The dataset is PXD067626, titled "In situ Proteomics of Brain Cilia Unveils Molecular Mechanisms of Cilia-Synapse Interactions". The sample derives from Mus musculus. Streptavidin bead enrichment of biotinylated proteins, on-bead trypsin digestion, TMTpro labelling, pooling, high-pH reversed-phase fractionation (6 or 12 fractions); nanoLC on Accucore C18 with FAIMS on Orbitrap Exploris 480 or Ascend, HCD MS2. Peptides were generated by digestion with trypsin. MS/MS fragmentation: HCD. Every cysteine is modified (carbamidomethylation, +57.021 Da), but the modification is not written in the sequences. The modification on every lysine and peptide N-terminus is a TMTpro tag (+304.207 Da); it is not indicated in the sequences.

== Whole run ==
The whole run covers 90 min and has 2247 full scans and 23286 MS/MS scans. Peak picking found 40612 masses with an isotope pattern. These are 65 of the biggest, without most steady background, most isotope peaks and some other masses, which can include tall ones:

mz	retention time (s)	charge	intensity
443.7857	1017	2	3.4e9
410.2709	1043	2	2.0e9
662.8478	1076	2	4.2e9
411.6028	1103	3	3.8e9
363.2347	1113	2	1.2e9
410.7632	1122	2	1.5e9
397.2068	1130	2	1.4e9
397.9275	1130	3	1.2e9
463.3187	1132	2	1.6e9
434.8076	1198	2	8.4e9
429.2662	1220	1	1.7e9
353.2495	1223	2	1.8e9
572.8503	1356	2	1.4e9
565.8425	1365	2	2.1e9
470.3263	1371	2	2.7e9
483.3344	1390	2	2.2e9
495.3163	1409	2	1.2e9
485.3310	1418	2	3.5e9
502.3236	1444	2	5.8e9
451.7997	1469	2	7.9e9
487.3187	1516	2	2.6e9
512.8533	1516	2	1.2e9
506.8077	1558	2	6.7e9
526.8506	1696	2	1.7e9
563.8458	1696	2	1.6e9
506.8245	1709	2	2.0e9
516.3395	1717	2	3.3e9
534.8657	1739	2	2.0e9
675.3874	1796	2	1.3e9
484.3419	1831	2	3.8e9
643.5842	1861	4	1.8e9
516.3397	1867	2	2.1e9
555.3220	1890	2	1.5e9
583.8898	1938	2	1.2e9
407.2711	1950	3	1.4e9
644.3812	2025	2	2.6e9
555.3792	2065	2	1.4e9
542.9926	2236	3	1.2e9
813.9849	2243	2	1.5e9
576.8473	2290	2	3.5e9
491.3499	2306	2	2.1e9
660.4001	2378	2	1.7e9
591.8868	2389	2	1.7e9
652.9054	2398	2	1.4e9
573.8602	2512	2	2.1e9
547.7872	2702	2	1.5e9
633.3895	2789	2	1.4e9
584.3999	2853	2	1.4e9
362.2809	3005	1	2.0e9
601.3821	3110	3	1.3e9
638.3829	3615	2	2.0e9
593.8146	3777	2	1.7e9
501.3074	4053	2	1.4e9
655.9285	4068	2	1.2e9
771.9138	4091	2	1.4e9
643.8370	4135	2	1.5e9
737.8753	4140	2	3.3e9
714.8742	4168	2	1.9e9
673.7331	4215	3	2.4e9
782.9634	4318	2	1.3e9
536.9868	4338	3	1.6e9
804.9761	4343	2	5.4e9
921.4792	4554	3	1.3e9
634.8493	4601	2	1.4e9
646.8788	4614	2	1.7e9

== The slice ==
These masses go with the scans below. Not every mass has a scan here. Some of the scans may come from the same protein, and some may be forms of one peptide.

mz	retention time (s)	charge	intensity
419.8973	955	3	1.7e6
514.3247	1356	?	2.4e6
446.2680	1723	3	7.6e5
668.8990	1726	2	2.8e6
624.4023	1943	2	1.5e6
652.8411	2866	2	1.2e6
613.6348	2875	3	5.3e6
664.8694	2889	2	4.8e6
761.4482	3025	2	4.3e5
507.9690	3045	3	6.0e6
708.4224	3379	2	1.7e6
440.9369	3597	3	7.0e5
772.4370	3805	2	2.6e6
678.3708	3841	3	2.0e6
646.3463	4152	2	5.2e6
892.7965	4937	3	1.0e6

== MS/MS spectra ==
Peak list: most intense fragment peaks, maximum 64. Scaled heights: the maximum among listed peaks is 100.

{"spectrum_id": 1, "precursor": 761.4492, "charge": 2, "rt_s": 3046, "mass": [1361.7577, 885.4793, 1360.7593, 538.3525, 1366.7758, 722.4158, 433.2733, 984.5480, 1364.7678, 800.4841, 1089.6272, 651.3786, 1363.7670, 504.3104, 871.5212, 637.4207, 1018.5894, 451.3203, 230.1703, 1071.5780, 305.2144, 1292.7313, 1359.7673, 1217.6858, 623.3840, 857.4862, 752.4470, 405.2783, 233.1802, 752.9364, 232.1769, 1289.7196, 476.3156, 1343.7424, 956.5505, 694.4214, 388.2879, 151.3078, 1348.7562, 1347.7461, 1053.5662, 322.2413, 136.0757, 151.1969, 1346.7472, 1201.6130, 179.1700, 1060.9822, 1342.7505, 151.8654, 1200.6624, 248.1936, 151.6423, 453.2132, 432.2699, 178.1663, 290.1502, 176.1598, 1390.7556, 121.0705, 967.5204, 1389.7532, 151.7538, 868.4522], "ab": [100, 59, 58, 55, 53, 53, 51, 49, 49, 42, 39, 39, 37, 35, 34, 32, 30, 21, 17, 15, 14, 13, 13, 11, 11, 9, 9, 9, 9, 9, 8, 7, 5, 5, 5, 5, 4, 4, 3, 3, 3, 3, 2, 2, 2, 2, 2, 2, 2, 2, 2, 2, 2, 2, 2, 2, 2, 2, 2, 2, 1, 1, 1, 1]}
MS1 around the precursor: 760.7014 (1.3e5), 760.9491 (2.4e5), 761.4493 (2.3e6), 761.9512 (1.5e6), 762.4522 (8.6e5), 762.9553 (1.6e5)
Peak labels:
- y1+, 451.3203
- y2+, 538.3525
- y3+, 637.4207
- y4+, 800.4841
- y5+, 871.5212
- y6+, 1018.5894
- y7+, 1089.6272
- b1+, 433.2733
- b2+, 504.3104
- b3+, 651.3786
- b4+, 722.4158
- b5+, 885.4793
- b6+, 984.5480
- b7+, 1071.5780
- b5-NH3+, 868.4522
- b6-NH3+, 967.5204
- b7-H2O+, 1053.5662
- a1+, 405.2783
- a2+, 476.3156
- a3+, 623.3840
- a4+, 694.4214
- a5+, 857.4862
- a6+, 956.5505
- prec-H2O++, 752.4470
- prec-NH3++, 752.9364
- int AFA, 290.1502
- int AFAY, 453.2132
- imm(Y), 136.0757
- tag ion, 305.2144
Leading candidate: QAFAYVSK - 99%

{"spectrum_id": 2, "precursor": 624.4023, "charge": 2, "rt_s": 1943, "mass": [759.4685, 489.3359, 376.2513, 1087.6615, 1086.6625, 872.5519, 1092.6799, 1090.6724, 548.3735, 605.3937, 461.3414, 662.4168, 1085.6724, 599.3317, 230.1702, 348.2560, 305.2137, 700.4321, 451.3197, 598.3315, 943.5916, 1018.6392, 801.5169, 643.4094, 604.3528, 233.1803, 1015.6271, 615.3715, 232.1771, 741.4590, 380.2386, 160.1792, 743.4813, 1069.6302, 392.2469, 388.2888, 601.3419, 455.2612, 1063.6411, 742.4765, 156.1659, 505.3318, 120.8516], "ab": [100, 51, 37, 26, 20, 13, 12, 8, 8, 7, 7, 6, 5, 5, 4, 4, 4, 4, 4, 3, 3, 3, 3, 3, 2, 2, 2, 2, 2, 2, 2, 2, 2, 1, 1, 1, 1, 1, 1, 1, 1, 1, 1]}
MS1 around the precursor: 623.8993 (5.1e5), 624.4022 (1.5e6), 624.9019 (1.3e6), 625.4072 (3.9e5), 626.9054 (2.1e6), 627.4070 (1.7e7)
Peak labels:
- y1+, 451.3197
- y2+, 548.3735
- y3+, 605.3937
- y4+, 662.4168
- y5+, 759.4685
- y5++, 380.2386
- y6+, 872.5519
- b1+, 376.2513
- b2+, 489.3359
- b4+, 643.4094
- b5+, 700.4321
- a1+, 348.2560
- a2+, 461.3414
- tag ion, 305.2137
Leading candidate: AIPGGPK - 99%

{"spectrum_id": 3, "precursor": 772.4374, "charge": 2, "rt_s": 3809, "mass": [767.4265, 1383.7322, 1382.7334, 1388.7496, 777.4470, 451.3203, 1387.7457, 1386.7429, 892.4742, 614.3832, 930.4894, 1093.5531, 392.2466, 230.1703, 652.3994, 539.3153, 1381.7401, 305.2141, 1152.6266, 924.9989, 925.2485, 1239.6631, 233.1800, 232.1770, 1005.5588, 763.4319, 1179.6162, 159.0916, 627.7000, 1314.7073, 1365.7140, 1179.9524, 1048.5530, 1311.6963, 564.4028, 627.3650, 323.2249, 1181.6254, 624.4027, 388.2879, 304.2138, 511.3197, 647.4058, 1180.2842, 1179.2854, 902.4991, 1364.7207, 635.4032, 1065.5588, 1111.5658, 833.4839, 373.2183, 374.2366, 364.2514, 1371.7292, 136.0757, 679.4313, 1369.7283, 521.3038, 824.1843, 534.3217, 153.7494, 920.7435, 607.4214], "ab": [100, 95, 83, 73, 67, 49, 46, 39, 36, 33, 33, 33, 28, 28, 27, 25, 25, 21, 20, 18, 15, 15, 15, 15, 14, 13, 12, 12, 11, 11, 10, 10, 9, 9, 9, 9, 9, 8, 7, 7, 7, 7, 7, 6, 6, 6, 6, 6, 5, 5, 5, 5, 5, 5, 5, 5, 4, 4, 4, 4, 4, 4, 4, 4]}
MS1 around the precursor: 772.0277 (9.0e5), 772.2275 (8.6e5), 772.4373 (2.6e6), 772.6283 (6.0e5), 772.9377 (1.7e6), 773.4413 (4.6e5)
Peak labels:
- y1+, 451.3203
- y2+, 614.3832
- y3+, 777.4470
- y4+, 892.4742
- y5+, 1005.5588
- y6+, 1152.6266
- b1+, 392.2466
- b2+, 539.3153
- b3+, 652.3994
- b4+, 767.4265
- b5+, 930.4894
- b6+, 1093.5531
- b2-H2O+, 521.3038
- a1+, 364.2514
- a2+, 511.3197
- a3+, 624.4027
- a5+, 902.4991
- a6+, 1065.5588
- prec-H2O++, 763.4319
- imm(Y), 136.0757
- tag ion, 305.2141
Leading candidate: SFIDYYK - 99%

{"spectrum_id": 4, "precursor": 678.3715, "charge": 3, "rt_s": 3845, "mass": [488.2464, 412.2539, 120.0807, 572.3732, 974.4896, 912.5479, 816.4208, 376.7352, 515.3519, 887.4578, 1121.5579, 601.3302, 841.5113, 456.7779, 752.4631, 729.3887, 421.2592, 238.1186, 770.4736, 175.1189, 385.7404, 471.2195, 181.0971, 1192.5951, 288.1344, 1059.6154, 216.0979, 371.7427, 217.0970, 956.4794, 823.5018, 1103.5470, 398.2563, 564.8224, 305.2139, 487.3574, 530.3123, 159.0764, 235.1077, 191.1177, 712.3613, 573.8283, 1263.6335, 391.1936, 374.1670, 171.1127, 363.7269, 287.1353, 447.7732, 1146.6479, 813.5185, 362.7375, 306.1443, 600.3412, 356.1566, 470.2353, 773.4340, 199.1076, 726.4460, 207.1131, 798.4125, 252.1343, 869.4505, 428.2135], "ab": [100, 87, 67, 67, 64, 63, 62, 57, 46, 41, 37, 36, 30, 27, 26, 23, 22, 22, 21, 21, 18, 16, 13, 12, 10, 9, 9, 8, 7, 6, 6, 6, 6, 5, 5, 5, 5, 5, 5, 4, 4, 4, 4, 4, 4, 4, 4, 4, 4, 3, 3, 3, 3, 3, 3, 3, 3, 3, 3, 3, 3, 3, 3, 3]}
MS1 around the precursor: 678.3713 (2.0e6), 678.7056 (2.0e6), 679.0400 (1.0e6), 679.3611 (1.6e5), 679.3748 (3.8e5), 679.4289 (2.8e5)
Peak labels:
- y1+, 175.1189
- y3+, 391.1936
- y4+, 488.2464
- y5+, 601.3302
- y6+, 729.3887
- y7+, 816.4208
- y8+, 887.4578
- y9+, 974.4896
- y10+, 1121.5579
- y11+, 1192.5951
- y12+, 1263.6335
- b2+, 515.3519
- b3+, 572.3732
- b5+, 770.4736
- b6+, 841.5113
- b7+, 912.5479
- b8+, 1059.6154
- b9+, 1146.6479
- y2-NH3+, 287.1353
- y3-NH3+, 374.1670
- y4-H2O+, 470.2353
- y4-NH3+, 471.2195
- y6-NH3+, 712.3613
- y7-H2O+, 798.4125
- y8-H2O+, 869.4505
- y9-H2O+, 956.4794
- y10-H2O+, 1103.5470
- b5-H2O+, 752.4631
- b6-H2O+, 823.5018
- a2+, 487.3574
- a6+, 813.5185
- int SA, 159.0764
- int LG, 171.1127
- int PT-H2O, 181.0971
- int PT, 199.1076
- int FS-CO, 207.1131
- int SQ, 216.0979
- int FS-H2O, 217.0970
- int FS, 235.1077
- int AFS-H2O, 288.1344
- int AFS, 306.1443
- imm(F), 120.0807
- tag ion, 305.2139
Leading candidate: PLGPTAAFSASQIPSER - 99%

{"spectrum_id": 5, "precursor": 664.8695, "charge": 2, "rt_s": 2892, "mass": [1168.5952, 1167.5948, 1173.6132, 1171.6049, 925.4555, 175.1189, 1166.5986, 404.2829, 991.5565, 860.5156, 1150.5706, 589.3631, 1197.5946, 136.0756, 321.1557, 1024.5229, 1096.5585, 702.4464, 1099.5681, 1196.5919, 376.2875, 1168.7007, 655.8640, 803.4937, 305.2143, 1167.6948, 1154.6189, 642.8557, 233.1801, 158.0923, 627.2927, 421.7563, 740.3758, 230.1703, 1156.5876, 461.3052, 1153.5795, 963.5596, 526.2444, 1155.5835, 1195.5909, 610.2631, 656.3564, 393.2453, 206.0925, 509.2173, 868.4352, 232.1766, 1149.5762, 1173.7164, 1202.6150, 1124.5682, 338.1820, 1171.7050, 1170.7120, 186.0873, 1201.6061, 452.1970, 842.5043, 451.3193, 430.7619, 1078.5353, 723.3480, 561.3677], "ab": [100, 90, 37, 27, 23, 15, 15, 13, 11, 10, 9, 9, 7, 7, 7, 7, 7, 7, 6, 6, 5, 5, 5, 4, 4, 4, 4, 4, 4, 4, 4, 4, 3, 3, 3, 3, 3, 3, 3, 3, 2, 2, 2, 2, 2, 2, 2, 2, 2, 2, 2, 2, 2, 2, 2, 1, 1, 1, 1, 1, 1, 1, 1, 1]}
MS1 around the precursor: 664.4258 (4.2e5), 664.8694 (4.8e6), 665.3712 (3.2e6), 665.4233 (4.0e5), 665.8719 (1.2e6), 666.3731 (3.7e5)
Peak labels:
- y1+, 175.1189
- y2+, 338.1820
- y4+, 526.2444
- y5+, 627.2927
- y6+, 740.3758
- y7+, 868.4352
- y8+, 925.4555
- b1+, 404.2829
- b2+, 461.3052
- b3+, 589.3631
- b4+, 702.4464
- b5+, 803.4937
- b6+, 860.5156
- b7+, 991.5565
- b8+, 1154.6189
- y1-NH3+, 158.0923
- y2-NH3+, 321.1557
- y3-NH3+, 452.1970
- y4-NH3+, 509.2173
- y5-NH3+, 610.2631
- y6-NH3+, 723.3480
- b6-H2O+, 842.5043
- a1+, 376.2875
- a3+, 561.3677
- a7+, 963.5596
- prec-H2O++, 655.8640
- prec-NH3++, 656.3564
- imm(Y), 136.0756
- tag ion, 305.2143
Leading candidate: VGQLTGMYR - 99%

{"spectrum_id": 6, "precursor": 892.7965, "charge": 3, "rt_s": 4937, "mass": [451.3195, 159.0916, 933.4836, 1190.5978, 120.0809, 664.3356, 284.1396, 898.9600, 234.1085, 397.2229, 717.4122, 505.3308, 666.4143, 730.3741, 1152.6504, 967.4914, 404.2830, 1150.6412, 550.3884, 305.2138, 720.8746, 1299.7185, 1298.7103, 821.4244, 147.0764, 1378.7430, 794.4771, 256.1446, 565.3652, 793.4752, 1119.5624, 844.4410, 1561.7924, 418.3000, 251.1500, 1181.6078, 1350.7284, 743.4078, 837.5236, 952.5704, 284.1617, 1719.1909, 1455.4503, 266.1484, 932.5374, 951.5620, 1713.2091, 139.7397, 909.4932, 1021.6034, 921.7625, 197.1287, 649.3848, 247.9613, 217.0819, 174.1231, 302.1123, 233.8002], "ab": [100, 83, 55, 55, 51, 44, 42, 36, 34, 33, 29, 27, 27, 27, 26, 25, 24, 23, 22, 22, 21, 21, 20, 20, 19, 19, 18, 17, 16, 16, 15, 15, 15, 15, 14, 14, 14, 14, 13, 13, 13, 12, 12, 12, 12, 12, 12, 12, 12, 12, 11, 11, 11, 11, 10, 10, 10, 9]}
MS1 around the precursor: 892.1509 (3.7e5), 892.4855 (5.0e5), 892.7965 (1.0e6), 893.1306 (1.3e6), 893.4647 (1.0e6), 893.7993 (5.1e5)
Peak labels:
- y1+, 147.0764
- y2+, 234.1085
- y6+, 743.4078
- b1+, 404.2830
- b2+, 505.3308
- b4+, 717.4122
- b6+, 933.4836
- b7+, 1119.5624
- b8+, 1190.5978
- b9++, 664.3356
- b10++, 720.8746
- b13++, 898.9600
- b14++, 967.4914
- y2-NH3+, 217.0819
- int PWL, 397.2229
- imm(W), 159.0916
- tag ion, 305.2138
Leading candidate: VTPDTDWAHLLQDHPWLLSQ - 99%

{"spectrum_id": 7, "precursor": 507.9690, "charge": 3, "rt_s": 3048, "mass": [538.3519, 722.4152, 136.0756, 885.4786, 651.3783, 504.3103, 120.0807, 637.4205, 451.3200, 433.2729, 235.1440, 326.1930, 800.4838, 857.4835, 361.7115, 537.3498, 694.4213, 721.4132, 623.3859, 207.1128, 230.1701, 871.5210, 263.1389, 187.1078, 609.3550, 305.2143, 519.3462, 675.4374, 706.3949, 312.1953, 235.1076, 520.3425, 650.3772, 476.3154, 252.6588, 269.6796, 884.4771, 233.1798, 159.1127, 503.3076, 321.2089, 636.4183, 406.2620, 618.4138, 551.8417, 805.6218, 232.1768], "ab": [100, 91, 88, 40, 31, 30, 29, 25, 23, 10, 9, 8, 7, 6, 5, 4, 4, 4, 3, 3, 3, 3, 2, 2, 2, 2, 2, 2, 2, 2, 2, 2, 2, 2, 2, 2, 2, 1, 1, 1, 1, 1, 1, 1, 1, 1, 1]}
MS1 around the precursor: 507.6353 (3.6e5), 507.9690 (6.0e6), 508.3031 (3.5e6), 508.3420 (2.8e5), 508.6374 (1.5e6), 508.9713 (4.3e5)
The same neutral mass as scan 1, at another charge and at about the same time. Recurring here: scan 1's b3+, b4+, b5+, y1+, y2+, y3+, y4+ and y5+.
Peak labels:
- y1+, 451.3200
- y2+, 538.3519
- y2++, 269.6796
- y3+, 637.4205
- y4+, 800.4838
- y5+, 871.5210
- b1+, 433.2729
- b2+, 504.3103
- b3+, 651.3783
- b4+, 722.4152
- b5+, 885.4786
- y2-H2O+, 520.3425
- a2+, 476.3154
- a3+, 623.3859
- a4+, 694.4213
- a5+, 857.4835
- int VS-CO, 159.1127
- int VS, 187.1078
- int AY-CO, 207.1128
- int AY, 235.1076
- int YV-CO, 235.1440
- int YV, 263.1389
- imm(F), 120.0807
- imm(Y), 136.0756
- tag ion, 305.2143
Leading candidate: QAFAYVSK - 99%

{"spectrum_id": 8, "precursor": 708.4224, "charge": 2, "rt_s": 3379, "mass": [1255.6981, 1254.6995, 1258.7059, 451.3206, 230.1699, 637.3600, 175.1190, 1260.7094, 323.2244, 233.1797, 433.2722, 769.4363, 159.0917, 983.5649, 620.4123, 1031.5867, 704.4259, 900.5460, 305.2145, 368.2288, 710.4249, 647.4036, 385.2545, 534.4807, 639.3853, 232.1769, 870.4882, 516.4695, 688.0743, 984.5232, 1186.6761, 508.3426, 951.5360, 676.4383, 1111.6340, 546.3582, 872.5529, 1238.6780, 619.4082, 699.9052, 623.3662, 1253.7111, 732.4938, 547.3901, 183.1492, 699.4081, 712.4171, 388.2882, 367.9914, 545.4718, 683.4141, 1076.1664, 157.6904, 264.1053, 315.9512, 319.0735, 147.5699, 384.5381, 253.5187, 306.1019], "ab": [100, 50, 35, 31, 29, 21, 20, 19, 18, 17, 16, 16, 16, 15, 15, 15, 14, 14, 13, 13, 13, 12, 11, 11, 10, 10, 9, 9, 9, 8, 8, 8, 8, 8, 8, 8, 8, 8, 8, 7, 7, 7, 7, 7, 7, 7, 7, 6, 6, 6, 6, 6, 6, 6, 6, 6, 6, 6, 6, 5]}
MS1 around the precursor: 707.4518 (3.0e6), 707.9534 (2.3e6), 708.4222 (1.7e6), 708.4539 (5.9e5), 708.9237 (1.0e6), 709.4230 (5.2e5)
Peak labels:
- y1+, 175.1190
- y3+, 385.2545
- y6+, 712.4171
- y7+, 769.4363
- y8+, 870.4882
- y9+, 983.5649
- b1+, 433.2722
- b2+, 546.3582
- b3+, 647.4036
- b4+, 704.4259
- b6+, 900.5460
- b7+, 1031.5867
- y3-NH3+, 368.2288
- a3+, 619.4082
- a6+, 872.5529
- prec-NH3++, 699.9052
- tag ion, 305.2145
Leading candidate: QLTGPVMPIR - 99%

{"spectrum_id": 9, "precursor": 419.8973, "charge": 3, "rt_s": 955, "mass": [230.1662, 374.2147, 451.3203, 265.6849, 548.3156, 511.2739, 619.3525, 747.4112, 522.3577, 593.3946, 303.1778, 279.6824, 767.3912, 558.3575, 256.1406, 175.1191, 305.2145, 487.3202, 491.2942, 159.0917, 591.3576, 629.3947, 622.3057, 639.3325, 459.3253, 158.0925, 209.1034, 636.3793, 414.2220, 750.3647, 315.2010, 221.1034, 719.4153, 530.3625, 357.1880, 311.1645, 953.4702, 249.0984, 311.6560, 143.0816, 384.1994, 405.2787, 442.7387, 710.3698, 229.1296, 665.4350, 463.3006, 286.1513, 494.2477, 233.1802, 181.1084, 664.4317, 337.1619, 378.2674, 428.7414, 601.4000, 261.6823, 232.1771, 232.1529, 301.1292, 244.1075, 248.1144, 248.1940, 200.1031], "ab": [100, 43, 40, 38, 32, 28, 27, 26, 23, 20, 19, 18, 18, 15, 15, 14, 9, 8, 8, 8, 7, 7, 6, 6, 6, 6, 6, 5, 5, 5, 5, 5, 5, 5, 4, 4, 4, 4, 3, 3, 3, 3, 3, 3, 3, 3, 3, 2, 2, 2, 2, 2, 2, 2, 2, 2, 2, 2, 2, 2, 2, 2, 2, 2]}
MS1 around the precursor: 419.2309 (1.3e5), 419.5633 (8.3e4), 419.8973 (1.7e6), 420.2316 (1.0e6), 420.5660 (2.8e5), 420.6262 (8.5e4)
Peak labels:
- y1+, 175.1191
- y3+, 303.1778
- y4+, 374.2147
- y5+, 511.2739
- y5++, 256.1406
- y6+, 639.3325
- y7+, 710.3698
- y8+, 767.3912
- y8++, 384.1994
- b1+, 491.2942
- b2+, 548.3156
- b3+, 619.3525
- b4+, 747.4112
- b5++, 442.7387
- y1-NH3+, 158.0925
- y2-NH3+, 229.1296
- y3-NH3+, 286.1513
- y4-NH3+, 357.1880
- y5-NH3+, 494.2477
- y6-NH3+, 622.3057
- y6-NH3++, 311.6560
- y8-NH3+, 750.3647
- a1+, 463.3006
- a3+, 591.3576
- a4+, 719.4153
- prec-NH3+++, 414.2220
- int HA-CO, 181.1084
- int AQ, 200.1031
- int HA, 209.1034
- int AQH, 337.1619
- imm(W), 159.0917
- tag ion, 305.2145
Leading candidate: WGAQHAGAR - 99%

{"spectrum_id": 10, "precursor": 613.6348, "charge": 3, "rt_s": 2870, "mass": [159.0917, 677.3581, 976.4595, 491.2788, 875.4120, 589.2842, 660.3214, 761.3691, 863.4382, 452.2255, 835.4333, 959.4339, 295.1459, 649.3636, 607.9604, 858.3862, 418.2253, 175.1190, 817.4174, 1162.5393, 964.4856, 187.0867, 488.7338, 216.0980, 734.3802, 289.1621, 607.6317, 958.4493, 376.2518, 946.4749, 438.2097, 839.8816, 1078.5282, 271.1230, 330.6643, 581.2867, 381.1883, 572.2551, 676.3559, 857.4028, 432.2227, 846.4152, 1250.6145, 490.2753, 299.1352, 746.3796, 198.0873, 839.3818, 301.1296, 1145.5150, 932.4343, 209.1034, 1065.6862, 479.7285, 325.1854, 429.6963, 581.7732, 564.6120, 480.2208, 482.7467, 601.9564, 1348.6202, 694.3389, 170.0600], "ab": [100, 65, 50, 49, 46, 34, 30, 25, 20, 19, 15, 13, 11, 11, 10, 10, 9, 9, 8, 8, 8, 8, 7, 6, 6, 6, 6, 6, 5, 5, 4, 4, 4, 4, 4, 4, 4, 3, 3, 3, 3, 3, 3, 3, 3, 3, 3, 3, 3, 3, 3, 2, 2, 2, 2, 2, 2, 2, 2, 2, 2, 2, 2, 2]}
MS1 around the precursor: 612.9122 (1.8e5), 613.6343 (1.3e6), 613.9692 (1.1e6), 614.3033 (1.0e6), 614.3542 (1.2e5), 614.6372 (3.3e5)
Peak labels:
- y1+, 175.1190
- y2+, 289.1621
- y3+, 452.2255
- y4+, 589.2842
- y4++, 295.1459
- y5+, 660.3214
- y5++, 330.6643
- y6+, 761.3691
- y6++, 381.1883
- y7+, 875.4120
- y7++, 438.2097
- y8+, 976.4595
- y8++, 488.7338
- y9+, 1162.5393
- y9++, 581.7732
- y10+, 1348.6202
- b1+, 376.2518
- b2+, 491.2788
- b3+, 677.3581
- b4+, 863.4382
- b5+, 964.4856
- b6+, 1078.5282
- b8+, 1250.6145
- b9++, 694.3389
- y4-NH3+, 572.2551
- y7-H2O+, 857.4028
- y7-NH3+, 858.3862
- y7-NH3++, 429.6963
- y8-H2O+, 958.4493
- y8-NH3+, 959.4339
- y8-H2O++, 479.7285
- y8-NH3++, 480.2208
- y9-NH3+, 1145.5150
- b5-H2O+, 946.4749
- a3+, 649.3636
- prec-H2O+++, 607.6317
- prec-NH3+++, 607.9604
- int TN-H2O, 198.0873
- int AH, 209.1034
- int TN, 216.0980
- int HY, 301.1296
- imm(W), 159.0917
Leading candidate: ADWWTNTAHYNR - 99%

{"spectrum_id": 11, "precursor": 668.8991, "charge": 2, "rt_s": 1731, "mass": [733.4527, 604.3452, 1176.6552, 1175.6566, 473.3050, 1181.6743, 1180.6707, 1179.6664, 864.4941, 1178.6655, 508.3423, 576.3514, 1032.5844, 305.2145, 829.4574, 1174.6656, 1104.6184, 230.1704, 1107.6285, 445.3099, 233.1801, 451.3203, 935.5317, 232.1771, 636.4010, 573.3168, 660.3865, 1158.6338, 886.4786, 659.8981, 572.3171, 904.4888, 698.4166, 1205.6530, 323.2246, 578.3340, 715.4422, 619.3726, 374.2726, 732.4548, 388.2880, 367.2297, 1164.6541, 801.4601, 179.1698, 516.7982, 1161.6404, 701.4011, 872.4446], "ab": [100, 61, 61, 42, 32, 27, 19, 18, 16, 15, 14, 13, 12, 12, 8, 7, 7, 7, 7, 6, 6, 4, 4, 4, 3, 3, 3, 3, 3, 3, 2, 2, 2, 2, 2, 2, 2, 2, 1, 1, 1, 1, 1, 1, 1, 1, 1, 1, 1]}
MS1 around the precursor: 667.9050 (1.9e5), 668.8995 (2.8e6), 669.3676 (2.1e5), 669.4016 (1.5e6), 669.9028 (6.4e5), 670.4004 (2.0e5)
Peak labels:
- y1+, 451.3203
- y2+, 508.3423
- y3+, 636.4010
- y4+, 733.4527
- y4++, 367.2297
- y5+, 864.4941
- y6+, 935.5317
- b2+, 473.3050
- b3+, 604.3452
- b4+, 701.4011
- b5+, 829.4574
- b6+, 886.4786
- y3-NH3+, 619.3726
- y4-H2O+, 715.4422
- a1+, 374.2726
- a2+, 445.3099
- a3+, 576.3514
- a5+, 801.4601
- prec-H2O++, 659.8981
- prec-NH3++, 660.3865
- tag ion, 305.2145
Leading candidate: PAMPQGK - 99%

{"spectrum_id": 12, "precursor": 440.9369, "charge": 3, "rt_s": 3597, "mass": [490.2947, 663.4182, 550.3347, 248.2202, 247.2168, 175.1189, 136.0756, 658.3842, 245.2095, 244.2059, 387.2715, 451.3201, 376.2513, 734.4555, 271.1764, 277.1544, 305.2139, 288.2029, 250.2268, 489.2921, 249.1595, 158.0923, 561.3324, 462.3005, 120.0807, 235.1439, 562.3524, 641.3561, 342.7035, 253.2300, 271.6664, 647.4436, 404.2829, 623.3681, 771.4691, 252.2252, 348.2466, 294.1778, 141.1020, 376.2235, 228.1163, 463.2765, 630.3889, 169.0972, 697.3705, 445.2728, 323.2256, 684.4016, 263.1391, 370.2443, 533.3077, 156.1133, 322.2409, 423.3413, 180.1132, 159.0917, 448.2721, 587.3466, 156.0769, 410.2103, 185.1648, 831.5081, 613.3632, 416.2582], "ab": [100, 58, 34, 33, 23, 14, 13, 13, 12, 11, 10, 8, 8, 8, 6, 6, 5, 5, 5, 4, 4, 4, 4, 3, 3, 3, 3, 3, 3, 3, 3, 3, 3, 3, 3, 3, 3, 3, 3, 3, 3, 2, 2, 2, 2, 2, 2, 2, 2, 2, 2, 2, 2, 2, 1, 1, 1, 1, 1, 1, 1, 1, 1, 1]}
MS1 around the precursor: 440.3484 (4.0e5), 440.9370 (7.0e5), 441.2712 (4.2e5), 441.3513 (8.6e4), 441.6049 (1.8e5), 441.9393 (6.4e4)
Peak labels:
- y1+, 175.1189
- y2+, 288.2029
- y3+, 387.2715
- y4+, 550.3347
- y5+, 663.4182
- y6+, 734.4555
- y7+, 831.5081
- y7++, 416.2582
- b1+, 376.2513
- b2+, 490.2947
- b3+, 587.3466
- b4+, 658.3842
- b5+, 771.4691
- y1-NH3+, 158.0923
- y2-NH3+, 271.1764
- y3-NH3+, 370.2443
- y4-NH3+, 533.3077
- b4-NH3+, 641.3561
- a2+, 462.3005
- a4+, 630.3889
- int PA-CO, 141.1020
- int PA, 169.0972
- int YV-CO, 235.1439
- int LY-CO, 249.1595
- int YV, 263.1391
- int LY, 277.1544
- int LYV, 376.2235
- imm(Y), 136.0756
- tag ion, 305.2139
Leading candidate: ANPALYVLR - 99%

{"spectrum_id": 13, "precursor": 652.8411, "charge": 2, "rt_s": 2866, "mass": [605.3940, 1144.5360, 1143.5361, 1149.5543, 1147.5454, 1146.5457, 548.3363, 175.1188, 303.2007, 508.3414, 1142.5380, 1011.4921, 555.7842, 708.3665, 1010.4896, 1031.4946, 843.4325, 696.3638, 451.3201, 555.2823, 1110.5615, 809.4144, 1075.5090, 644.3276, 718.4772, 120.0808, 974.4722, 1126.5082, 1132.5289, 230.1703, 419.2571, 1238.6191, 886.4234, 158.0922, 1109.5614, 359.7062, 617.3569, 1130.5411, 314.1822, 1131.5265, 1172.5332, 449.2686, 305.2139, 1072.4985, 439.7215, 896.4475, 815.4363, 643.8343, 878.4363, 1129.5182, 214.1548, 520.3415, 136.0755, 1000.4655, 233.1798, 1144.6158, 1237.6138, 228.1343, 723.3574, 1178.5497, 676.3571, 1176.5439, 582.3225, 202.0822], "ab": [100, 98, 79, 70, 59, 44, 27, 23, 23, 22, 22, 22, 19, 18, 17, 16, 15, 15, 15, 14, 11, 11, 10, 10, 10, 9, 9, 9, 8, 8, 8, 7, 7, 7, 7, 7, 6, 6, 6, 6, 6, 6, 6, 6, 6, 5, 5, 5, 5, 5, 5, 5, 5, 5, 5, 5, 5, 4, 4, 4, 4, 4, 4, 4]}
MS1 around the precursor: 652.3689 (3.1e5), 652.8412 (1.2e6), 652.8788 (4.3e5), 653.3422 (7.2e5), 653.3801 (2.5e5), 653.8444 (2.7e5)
Peak labels:
- y1+, 175.1188
- y6+, 723.3574
- y7+, 886.4234
- b1+, 419.2571
- b2+, 582.3225
- b3+, 696.3638
- b4+, 843.4325
- b5+, 974.4722
- b6+, 1031.4946
- y1-NH3+, 158.0922
- y3-NH3+, 314.1822
- a4+, 815.4363
- prec-H2O++, 643.8343
- prec-NH3++, 644.3276
- imm(F), 120.0808
- imm(Y), 136.0755
- tag ion, 305.2139
Leading candidate: NYNFMGVR - 90%

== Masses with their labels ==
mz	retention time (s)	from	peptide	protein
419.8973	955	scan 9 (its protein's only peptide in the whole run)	WGAQHAGAR	Peds1 (rests on one peptide)
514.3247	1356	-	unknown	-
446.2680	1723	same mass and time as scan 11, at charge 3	PAMPQGK	Acly
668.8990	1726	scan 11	PAMPQGK	Acly
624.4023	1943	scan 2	AIPGGPK	Prpf8
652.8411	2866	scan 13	NYNFMGVR	Prpf8
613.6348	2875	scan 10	ADWWTNTAHYNR	Prpf8
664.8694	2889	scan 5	VGQLTGMYR	Prpf8
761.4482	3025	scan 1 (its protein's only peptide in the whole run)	QAFAYVSK	Maip1 (rests on one peptide)
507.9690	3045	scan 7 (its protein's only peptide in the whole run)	QAFAYVSK	Maip1 (rests on one peptide)
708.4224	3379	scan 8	QLTGPVMPIR	Rpl13
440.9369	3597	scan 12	ANPALYVLR	Prpf8
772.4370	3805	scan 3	SFIDYYK	Hspa12a
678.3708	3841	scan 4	PLGPTAAFSASQIPSER	Pip5k1c
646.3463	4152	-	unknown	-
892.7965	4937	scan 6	VTPDTDWAHLLQDHPWLLSQ	Acly

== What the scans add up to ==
- Scans 2, 5, 10, 12 and 13: 5 peptides of Pre-mRNA-processing-splicing factor 8 (Prpf8, Q99PV0). These scans cover residues 272-278, 585-593, 747-758, 1736-1744 and 2280-2287 of its 2335 residues.
- Scans 6 and 11: 2 peptides of ATP-citrate synthase (Acly, Q91V92). These scans cover residues 34-53 and 472-478 of its 1091 residues.